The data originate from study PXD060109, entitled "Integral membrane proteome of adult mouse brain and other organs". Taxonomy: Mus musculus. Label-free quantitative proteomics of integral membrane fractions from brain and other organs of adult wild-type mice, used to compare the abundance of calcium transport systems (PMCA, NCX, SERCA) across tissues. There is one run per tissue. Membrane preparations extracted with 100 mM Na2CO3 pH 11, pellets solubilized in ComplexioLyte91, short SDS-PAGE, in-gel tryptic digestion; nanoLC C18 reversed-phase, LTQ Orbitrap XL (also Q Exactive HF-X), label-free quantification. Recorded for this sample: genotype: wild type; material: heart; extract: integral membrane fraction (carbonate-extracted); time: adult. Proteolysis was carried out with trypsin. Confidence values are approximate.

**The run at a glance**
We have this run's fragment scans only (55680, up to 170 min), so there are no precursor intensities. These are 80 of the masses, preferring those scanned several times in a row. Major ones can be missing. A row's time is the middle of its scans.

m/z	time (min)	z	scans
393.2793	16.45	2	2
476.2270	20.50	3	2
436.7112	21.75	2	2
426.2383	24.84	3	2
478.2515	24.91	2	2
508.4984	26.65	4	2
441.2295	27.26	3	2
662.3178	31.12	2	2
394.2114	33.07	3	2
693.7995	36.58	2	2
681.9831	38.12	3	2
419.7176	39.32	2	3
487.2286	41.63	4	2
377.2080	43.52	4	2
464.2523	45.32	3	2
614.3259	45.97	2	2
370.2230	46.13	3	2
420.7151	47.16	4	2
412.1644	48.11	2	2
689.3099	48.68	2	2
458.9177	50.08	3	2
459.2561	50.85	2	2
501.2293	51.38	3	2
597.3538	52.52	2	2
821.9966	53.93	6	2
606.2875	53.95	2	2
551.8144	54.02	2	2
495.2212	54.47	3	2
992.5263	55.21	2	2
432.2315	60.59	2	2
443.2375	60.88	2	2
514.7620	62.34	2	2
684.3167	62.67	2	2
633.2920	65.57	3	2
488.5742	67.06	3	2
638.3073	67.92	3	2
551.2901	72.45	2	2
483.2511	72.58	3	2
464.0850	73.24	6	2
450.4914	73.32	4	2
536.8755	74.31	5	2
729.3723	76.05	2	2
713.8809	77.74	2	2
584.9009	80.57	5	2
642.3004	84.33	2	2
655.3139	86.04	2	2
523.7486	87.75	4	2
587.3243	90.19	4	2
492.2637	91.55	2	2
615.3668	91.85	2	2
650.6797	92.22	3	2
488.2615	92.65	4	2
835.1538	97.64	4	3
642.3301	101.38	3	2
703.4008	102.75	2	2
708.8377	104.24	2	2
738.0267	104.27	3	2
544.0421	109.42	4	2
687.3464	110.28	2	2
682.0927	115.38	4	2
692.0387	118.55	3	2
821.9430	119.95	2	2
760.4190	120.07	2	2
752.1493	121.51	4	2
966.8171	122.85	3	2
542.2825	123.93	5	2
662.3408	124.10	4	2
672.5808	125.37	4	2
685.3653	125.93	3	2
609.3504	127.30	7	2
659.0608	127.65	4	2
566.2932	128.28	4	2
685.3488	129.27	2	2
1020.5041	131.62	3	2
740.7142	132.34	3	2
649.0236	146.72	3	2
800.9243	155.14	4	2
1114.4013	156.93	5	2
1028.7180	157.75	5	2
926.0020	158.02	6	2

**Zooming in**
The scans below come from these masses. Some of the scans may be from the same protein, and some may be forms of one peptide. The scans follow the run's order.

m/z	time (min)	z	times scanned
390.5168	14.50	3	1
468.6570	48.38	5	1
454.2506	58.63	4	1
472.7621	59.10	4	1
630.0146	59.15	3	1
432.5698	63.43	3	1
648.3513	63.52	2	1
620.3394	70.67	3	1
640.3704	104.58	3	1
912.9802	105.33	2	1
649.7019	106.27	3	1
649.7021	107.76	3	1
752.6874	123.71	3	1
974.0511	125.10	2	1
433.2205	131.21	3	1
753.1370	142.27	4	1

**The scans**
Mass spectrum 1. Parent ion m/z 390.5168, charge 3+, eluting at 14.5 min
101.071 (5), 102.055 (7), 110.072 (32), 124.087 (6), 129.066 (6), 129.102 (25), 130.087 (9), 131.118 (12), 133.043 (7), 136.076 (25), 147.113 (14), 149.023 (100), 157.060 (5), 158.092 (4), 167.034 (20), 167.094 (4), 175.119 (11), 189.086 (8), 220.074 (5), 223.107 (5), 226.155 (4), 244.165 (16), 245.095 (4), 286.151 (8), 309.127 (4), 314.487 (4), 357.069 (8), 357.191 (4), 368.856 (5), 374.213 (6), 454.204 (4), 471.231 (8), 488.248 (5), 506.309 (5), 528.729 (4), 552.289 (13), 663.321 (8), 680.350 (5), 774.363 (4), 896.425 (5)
Peptide call: LC(cam)SEQGNHPK, probability 0.99
Source protein: Myosin-11 (Myh11, O08638)
Interpreted peaks:
147.113 → y1
244.165 → y2
552.289 → y5
680.350 → y6
896.425 → y8
528.729 → y9 2+
129.102 → y1-H2O
130.087 → y1-NH3
226.155 → y2-H2O
663.321 → y6-NH3
101.071 → Imm-Q
102.055 → Imm-E
110.072 → Imm-H
133.043 → Imm-C(cam)

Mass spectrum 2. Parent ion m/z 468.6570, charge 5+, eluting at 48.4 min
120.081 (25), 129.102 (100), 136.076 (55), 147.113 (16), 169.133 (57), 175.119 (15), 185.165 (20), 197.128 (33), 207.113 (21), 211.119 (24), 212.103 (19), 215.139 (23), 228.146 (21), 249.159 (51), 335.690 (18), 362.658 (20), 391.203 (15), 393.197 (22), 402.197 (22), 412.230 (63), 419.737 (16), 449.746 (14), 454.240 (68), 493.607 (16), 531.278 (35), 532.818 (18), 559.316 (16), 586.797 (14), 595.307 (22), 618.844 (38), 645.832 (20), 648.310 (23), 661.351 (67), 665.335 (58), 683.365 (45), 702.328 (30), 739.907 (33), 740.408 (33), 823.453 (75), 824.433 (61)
Peptide call: ARPEPNPVIEGDLKPAK(cam)HGTR, probability 0.20; ARPEPNPVIEGDLKPAKH(cam)GTR, probability 0.15
Source protein: NADH dehydrogenase [ubiquinone] 1 alpha subcomplex subunit 8 (Ndufa8, Q9DCJ5), if the peptide is right
Interpreted peaks (first sequence):
175.119 → y1
823.453 → y7
412.230 → y7 2+
532.818 → y9 2+
618.844 → y11 2+
683.365 → y12 2+
739.907 → y13 2+
493.607 → y13 3+
228.146 → b2
454.240 → b4
665.335 → b6
211.119 → b2-NH3
648.310 → b6-NH3
740.408 → y13 2+ isotope

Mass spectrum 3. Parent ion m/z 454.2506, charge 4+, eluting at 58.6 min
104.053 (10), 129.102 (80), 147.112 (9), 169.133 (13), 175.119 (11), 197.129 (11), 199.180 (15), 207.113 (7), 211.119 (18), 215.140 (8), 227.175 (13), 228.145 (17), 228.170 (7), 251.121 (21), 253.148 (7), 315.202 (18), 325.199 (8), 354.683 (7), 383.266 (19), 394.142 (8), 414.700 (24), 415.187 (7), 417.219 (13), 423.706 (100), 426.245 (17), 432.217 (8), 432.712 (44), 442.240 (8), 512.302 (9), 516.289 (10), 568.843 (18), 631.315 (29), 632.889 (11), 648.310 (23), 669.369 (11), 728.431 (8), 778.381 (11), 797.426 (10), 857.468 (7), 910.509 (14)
Peptide call: ARPEPN(-nh3)PVIEGDLKPAK, probability 0.35
Source protein: NADH dehydrogenase [ubiquinone] 1 alpha subcomplex subunit 8 (Ndufa8, Q9DCJ5), if the peptide is right
Interpreted peaks:
147.112 → y1
315.202 → y3
728.431 → y7
857.468 → y8
228.145 → b2
325.199 → b3
648.310 → b6
129.102 → y1-H2O
211.119 → b2-NH3

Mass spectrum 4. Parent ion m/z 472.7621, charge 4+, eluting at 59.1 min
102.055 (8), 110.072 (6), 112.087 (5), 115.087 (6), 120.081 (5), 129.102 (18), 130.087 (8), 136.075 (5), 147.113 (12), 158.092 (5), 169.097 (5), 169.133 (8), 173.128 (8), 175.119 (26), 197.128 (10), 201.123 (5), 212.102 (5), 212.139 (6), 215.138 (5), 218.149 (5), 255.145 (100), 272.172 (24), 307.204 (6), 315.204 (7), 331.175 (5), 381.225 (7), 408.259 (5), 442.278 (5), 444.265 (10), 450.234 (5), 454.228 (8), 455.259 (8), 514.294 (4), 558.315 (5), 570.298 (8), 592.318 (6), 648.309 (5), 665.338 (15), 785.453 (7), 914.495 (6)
Peptide call: ARPEPNPVIEGDLK(cam)PAK, probability 0.70
Source protein: NADH dehydrogenase [ubiquinone] 1 alpha subcomplex subunit 8 (Ndufa8, Q9DCJ5), if the peptide is right
Interpreted peaks:
147.113 → y1
218.149 → y2
315.204 → y3
307.204 → y5 2+
785.453 → y7
914.495 → y8
514.294 → y9 2+
665.338 → b6
129.102 → y1-H2O
130.087 → y1-NH3
201.123 → y2-NH3
648.309 → b6-NH3
102.055 → Imm-E
112.087 → Imm-R-NH3

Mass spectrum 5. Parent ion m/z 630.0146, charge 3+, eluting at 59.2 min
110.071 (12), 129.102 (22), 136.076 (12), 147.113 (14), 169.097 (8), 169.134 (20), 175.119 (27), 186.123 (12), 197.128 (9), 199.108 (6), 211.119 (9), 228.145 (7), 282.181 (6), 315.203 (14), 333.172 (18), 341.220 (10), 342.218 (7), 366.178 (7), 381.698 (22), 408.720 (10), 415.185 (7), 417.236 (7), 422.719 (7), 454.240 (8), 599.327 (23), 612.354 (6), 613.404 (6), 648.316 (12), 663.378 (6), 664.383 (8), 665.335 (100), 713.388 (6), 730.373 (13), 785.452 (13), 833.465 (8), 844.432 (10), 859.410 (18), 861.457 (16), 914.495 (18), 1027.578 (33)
Peptide call: ARPEPNPVIEGDLK(cam)PAK, probability 0.70
Source protein: NADH dehydrogenase [ubiquinone] 1 alpha subcomplex subunit 8 (Ndufa8, Q9DCJ5), if the peptide is right
Interpreted peaks:
147.113 → y1
315.203 → y3
613.404 → y5
785.452 → y7
914.495 → y8
1027.578 → y9
612.354 → y11 2+
228.145 → b2
454.240 → b4
665.335 → b6
333.172 → b6 2+
381.698 → b7 2+
861.457 → b8
129.102 → y1-H2O
211.119 → b2-NH3
648.316 → b6-NH3
844.432 → b8-NH3
422.719 → b8-NH3 2+
833.465 → a8
169.097 → int. PA
169.134 → int. PV-CO
197.128 → int. PV
415.185 → int. IEGD

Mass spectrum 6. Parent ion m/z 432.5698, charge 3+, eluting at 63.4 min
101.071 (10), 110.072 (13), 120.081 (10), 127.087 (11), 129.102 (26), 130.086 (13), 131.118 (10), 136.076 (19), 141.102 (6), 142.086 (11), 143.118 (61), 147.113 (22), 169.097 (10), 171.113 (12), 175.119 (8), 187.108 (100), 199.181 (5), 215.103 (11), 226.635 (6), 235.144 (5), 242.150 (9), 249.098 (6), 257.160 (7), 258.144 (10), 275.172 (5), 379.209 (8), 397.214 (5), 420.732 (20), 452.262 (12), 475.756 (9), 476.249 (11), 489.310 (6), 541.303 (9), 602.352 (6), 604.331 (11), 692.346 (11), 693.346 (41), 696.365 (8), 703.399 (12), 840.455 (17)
Peptide call: DVLQHVDTIQK, probability 0.99
Source protein: Monoglyceride lipase (Mgll, O35678)
Interpreted peaks:
147.113 → y1
275.172 → y2
604.331 → y5
703.399 → y6
840.455 → y7
420.732 → y7 2+
541.303 → y9 2+
215.103 → b2
129.102 → y1-H2O
130.086 → y1-NH3
257.160 → y2-H2O
258.144 → y2-NH3
475.756 → y8-H2O 2+
476.249 → y8-NH3 2+
187.108 → a2
242.150 → int. LQ
379.209 → int. LQH
101.071 → Imm-Q
110.072 → Imm-H

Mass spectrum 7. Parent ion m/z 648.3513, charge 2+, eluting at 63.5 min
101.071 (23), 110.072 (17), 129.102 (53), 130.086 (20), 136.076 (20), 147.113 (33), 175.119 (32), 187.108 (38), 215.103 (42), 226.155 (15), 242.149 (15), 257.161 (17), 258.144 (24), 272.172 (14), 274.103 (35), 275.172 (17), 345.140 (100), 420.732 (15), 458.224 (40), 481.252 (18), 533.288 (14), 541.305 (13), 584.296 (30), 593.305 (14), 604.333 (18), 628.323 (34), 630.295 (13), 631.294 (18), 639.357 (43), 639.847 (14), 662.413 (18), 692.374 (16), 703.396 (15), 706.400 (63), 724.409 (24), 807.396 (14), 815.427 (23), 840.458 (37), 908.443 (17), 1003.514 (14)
The same neutral mass as scan 6, in a different charge state and at about the same time. The peaks in common include that scan's b2, y1, y2, y5, y6, y7, y7 2+ and y9 2+.
Peptide call: DVLQHVDTIQK, probability 0.99
Source protein: Monoglyceride lipase (Mgll, O35678)
Interpreted peaks:
147.113 → y1
275.172 → y2
604.333 → y5
703.396 → y6
840.458 → y7
420.732 → y7 2+
541.305 → y9 2+
215.103 → b2
593.305 → b5
692.374 → b6
807.396 → b7
908.443 → b8
129.102 → y1-H2O
130.086 → y1-NH3
257.161 → y2-H2O
258.144 → y2-NH3
1003.514 → b9-H2O
187.108 → a2
242.149 → int. LQ
458.224 → int. DTIQ
101.071 → Imm-Q
110.072 → Imm-H

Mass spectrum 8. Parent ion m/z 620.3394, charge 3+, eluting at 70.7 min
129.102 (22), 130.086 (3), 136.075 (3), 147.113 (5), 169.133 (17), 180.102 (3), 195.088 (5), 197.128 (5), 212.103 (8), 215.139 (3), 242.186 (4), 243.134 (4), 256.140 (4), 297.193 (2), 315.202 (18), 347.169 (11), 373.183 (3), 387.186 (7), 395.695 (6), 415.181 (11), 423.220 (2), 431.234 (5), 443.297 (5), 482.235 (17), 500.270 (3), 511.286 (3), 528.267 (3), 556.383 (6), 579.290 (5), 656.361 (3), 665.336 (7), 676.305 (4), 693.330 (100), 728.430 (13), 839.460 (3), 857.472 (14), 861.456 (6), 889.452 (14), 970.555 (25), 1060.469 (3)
Peptide call: (fo)-ARPEPNPVIEGDLKPAK, probability 0.90
Source protein: NADH dehydrogenase [ubiquinone] 1 alpha subcomplex subunit 8 (Ndufa8, Q9DCJ5)
Interpreted peaks:
147.113 → y1
315.202 → y3
443.297 → y4
556.383 → y5
728.430 → y7
857.472 → y8
970.555 → y9
256.140 → b2
482.235 → b4
579.290 → b5
693.330 → b6
347.169 → b6 2+
395.695 → b7 2+
889.452 → b8
129.102 → y1-H2O
130.086 → y1-NH3
297.193 → y3-H2O
839.460 → y8-H2O
676.305 → b6-NH3
387.186 → b7-NH3 2+
665.336 → a6
861.456 → a8
169.133 → int. PV-CO
197.128 → int. PV
212.103 → int. PN
215.139 → int. IE-CO
242.186 → int. LK
243.134 → int. IE
415.181 → int. IEGD

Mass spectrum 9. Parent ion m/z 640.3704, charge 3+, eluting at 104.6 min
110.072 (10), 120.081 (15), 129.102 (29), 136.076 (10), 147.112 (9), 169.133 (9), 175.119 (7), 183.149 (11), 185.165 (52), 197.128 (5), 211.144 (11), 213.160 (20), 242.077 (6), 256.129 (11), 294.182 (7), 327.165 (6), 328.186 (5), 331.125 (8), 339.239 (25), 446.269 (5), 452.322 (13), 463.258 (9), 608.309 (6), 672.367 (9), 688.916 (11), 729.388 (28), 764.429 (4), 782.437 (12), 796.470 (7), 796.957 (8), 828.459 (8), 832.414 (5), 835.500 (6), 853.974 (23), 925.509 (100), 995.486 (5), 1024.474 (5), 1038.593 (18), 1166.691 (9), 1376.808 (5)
Peptide call: VLDSGAPIKIPVGPETLGR, probability 0.99
Source protein: ATP synthase F(1) complex catalytic subunit beta, mitochondrial (Atp5f1b, P56480)
Interpreted peaks:
175.119 → y1
446.269 → y4
672.367 → y6
729.388 → y7
828.459 → y8
925.509 → y9
463.258 → y9 2+
1038.593 → y10
1166.691 → y11
688.916 → y13 2+
853.974 → y17 2+
213.160 → b2
328.186 → b3
185.165 → a2
169.133 → int. PV-CO
183.149 → int. PI-CO
197.128 → int. PV
211.144 → int. PI
331.125 → int. DSGA
339.239 → int. PIK
452.322 → int. PIKI

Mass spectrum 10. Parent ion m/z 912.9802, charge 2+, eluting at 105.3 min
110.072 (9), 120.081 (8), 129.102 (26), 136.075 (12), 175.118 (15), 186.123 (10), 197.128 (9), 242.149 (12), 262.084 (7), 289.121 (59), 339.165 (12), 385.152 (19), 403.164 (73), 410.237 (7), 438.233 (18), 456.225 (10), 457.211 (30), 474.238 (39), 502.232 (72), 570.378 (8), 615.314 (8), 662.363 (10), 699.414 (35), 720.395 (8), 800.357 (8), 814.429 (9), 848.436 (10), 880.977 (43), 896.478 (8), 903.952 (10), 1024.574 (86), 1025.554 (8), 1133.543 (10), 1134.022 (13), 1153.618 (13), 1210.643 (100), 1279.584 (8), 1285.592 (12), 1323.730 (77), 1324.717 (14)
Peptide call: (fo)-IM(ox)NVIGEPIDERGPIK, probability 0.85
Source protein: ATP synthase F(1) complex catalytic subunit beta, mitochondrial (Atp5f1b, P56480)
Interpreted peaks:
570.378 → y5
699.414 → y6
814.429 → y7
1024.574 → y9
1153.618 → y10
1210.643 → y11
1323.730 → y12
662.363 → y12 2+
289.121 → b2
403.164 → b3
502.232 → b4
615.314 → b5
129.102 → y1-H2O
339.165 → b3-CH4SO
385.152 → b3-H2O
438.233 → b4-CH4SO
474.238 → a4
880.977 → precursor-CH4SO 2+
262.084 → int. M(ox)N

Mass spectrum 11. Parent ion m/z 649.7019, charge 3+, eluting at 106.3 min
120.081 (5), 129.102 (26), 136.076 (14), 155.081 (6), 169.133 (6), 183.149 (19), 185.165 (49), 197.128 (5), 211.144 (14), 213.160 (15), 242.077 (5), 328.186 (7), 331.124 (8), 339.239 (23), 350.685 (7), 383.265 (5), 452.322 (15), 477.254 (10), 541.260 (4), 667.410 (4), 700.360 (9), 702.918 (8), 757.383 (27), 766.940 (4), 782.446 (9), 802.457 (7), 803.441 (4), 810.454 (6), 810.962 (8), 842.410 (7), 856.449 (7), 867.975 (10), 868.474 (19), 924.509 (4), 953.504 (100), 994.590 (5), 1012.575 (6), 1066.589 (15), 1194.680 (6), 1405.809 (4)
Against scan 9, this peptide measures about 27.99 Da heavier. Shared peaks include scan 9's b2 and b3. Shifted by that mass, divided by the ion's charge: that scan's y6 to 700.360, y7 to 757.383, y8 to 856.449, y9 to 953.504, y9 2+ to 477.254.
Peptide call: VLDSGAPIKIPVGPET(fo)LGR, probability 0.80
Source protein: ATP synthase F(1) complex catalytic subunit beta, mitochondrial (Atp5f1b, P56480), if the peptide is right
Interpreted peaks:
700.360 → y6
350.685 → y6 2+
757.383 → y7
856.449 → y8
953.504 → y9
477.254 → y9 2+
1066.589 → y10
1194.680 → y11
702.918 → y13 2+
766.940 → y15 2+
810.454 → y16 2+
867.975 → y17 2+
924.509 → y18 2+
213.160 → b2
328.186 → b3
994.590 → b10
185.165 → a2
155.081 → int. GP
169.133 → int. PV-CO
183.149 → int. PI-CO
197.128 → int. PV
211.144 → int. PI
331.124 → int. DSGA
339.239 → int. PIK
452.322 → int. PIKI
810.962 → y16 2+ isotope
868.474 → y17 2+ isotope

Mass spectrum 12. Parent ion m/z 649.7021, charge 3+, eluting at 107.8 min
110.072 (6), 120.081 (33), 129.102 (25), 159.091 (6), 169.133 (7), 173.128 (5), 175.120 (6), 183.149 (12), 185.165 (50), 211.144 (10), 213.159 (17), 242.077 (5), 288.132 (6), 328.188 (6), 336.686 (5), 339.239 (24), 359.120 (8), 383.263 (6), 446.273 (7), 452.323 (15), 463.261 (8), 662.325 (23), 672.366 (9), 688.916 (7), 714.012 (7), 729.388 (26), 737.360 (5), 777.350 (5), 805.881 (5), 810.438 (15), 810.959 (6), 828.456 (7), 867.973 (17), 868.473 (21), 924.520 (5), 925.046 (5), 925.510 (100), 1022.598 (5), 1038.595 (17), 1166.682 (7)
Relative to scan 9, this peptide measures about 28.00 Da heavier. Shared peaks include that scan's y6, y7, y8, y9, y9 2+, y10, y11 and y13 2+. Shifted by that mass, divided by the ion's charge: that scan's y17 2+ to 867.973.
Peptide call: VLDS(fo)GAPIKIPVGPETLGR, probability 0.85
Source protein: ATP synthase F(1) complex catalytic subunit beta, mitochondrial (Atp5f1b, P56480)
Interpreted peaks:
175.120 → y1
446.273 → y4
672.366 → y6
336.686 → y6 2+
729.388 → y7
828.456 → y8
925.510 → y9
463.261 → y9 2+
1038.595 → y10
1166.682 → y11
688.916 → y13 2+
867.973 → y17 2+
924.520 → y18 2+
213.159 → b2
328.188 → b3
1022.598 → b10
810.438 → y8-H2O
185.165 → a2
183.149 → int. PI-CO
211.144 → int. PI
339.239 → int. PIK
359.120 → int. DS(fo)GA
452.323 → int. PIKI
868.473 → y17 2+ isotope

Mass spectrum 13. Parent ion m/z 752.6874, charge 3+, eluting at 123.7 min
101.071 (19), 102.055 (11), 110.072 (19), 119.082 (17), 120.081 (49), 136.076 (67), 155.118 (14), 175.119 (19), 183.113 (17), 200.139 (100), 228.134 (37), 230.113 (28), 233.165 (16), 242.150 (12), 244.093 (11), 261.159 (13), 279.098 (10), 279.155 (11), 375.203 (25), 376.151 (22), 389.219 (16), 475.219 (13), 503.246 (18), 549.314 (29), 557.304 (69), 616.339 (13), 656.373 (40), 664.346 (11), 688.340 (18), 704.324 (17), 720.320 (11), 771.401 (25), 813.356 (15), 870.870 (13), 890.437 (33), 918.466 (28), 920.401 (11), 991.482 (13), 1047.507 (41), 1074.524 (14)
Peptide call: no reliable match

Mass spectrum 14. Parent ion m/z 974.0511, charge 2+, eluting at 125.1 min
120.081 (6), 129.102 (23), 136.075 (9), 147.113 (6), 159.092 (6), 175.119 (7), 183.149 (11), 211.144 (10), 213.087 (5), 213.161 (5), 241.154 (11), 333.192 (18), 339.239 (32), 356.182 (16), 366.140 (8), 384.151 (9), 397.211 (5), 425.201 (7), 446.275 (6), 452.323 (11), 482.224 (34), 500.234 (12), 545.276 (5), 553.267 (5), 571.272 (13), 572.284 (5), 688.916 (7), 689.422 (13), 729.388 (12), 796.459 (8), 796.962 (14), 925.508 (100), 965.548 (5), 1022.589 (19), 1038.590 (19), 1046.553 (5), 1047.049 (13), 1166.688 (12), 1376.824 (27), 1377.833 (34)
Same neutral mass as scan 12, at another charge, but 17 min later. A modification may sit on another residue here, which would move the fragments between the two sites. Recurring here: scan 12's b10, y1, y4, y7, y9, y10, y11 and y13 2+.
Peptide call: (fo)-VLDSGAPIKIPVGPETLGR, probability 0.85
Source protein: ATP synthase F(1) complex catalytic subunit beta, mitochondrial (Atp5f1b, P56480)
Interpreted peaks:
175.119 → y1
446.275 → y4
729.388 → y7
925.508 → y9
1038.590 → y10
1166.688 → y11
1376.824 → y13
688.916 → y13 2+
796.459 → y16 2+
241.154 → b2
356.182 → b3
500.234 → b5
571.272 → b6
1022.589 → b10
425.201 → b4-H2O
482.224 → b5-H2O
553.267 → b6-H2O
213.161 → a2
183.149 → int. PI-CO
211.144 → int. PI
339.239 → int. PIK
452.323 → int. PIKI
796.962 → y16 2+ isotope
1377.833 → y13 isotope

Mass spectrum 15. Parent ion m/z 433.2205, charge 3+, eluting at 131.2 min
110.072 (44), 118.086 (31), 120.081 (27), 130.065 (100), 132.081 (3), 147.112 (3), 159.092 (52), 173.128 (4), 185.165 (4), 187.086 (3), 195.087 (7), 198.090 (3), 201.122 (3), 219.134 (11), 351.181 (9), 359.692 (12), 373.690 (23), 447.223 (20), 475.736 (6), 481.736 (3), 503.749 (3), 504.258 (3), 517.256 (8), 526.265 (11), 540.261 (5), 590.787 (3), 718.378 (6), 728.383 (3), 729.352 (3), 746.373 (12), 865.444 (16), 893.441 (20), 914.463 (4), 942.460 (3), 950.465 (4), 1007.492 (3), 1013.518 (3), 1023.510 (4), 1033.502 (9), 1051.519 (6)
Peptide call: HGTRFFFWTV, probability 0.99
Source protein: NADH dehydrogenase [ubiquinone] 1 alpha subcomplex subunit 8 (Ndufa8, Q9DCJ5)
Interpreted peaks:
118.086 → y1
219.134 → y2
195.087 → b2
746.373 → b6
373.690 → b6 2+
893.441 → b7
447.223 → b7 2+
540.261 → b8 2+
590.787 → b9 2+
201.122 → y2-H2O
729.352 → b6-NH3
718.378 → a6
865.444 → a7
110.072 → Imm-H
120.081 → Imm-F
159.092 → Imm-W

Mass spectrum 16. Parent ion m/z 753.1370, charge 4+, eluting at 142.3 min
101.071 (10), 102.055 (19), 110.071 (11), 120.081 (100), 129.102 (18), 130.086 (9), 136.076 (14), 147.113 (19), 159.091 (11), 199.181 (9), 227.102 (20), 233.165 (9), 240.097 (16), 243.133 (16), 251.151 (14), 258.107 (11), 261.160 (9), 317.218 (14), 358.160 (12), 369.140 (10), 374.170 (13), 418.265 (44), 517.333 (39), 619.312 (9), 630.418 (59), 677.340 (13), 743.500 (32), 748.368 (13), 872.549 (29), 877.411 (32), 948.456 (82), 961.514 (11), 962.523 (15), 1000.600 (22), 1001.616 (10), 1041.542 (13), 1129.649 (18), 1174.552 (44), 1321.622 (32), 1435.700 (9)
Peptide call: (pyro)-QFAPIHAEAPEFIEMSVEQEILVTGIK, probability 0.99
Source protein: ATP synthase F(1) complex catalytic subunit beta, mitochondrial (Atp5f1b, P56480)
Interpreted peaks:
147.113 → y1
317.218 → y3
418.265 → y4
517.333 → y5
630.418 → y6
743.500 → y7
872.549 → y8
1000.600 → y9
1129.649 → y10
677.340 → b6
748.368 → b7
877.411 → b8
948.456 → b9
1174.552 → b11
1321.622 → b12
129.102 → y1-H2O
130.086 → y1-NH3
227.102 → int. PE
233.165 → int. FI-CO
240.097 → int. EQ-H2O
243.133 → int. IE
251.151 → int. IH
258.107 → int. EQ
261.160 → int. FI
374.170 → int. PEF
101.071 → Imm-Q
102.055 → Imm-E
110.071 → Imm-H
120.081 → Imm-F

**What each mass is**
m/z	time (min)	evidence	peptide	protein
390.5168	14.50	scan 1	LC(cam)SEQGNHPK	Myh11
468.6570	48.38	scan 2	ARPEPNPVIEGDLKPAK(cam)HGTR (only a guess)	Ndufa8, if the peptide is right
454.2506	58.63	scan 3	ARPEPN(-nh3)PVIEGDLKPAK (only a guess)	Ndufa8, if the peptide is right
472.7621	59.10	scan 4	ARPEPNPVIEGDLK(cam)PAK (uncertain)	Ndufa8, if the peptide is right
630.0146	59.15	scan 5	ARPEPNPVIEGDLK(cam)PAK (uncertain)	Ndufa8, if the peptide is right
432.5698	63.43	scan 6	DVLQHVDTIQK	Mgll
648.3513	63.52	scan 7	DVLQHVDTIQK	Mgll
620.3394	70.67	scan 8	(fo)-ARPEPNPVIEGDLKPAK	Ndufa8
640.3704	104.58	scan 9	VLDSGAPIKIPVGPETLGR	Atp5f1b
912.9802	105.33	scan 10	(fo)-IM(ox)NVIGEPIDERGPIK	Atp5f1b
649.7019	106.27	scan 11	VLDSGAPIKIPVGPET(fo)LGR (uncertain)	Atp5f1b, if the peptide is right
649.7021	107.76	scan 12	VLDS(fo)GAPIKIPVGPETLGR	Atp5f1b
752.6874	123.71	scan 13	unknown	-
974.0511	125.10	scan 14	(fo)-VLDSGAPIKIPVGPETLGR	Atp5f1b
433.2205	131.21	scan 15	HGTRFFFWTV	Ndufa8
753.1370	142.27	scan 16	(pyro)-QFAPIHAEAPEFIEMSVEQEILVTGIK	Atp5f1b

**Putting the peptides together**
- Scans 8 and 15: 2 peptides of NADH dehydrogenase [ubiquinone] 1 alpha subcomplex subunit 8 (Ndufa8, Q9DCJ5). These scans cover residues 146-172 of its 172 residues. Scans 2, 3, 4 and 5 may belong here too.
- Scans 9, 10, 12, 14 and 16: 3 peptides of ATP synthase F(1) complex catalytic subunit beta, mitochondrial (Atp5f1b, P56480). These scans cover residues 125-159 and 162-188 of its 529 residues. Scan 11 may belong here too.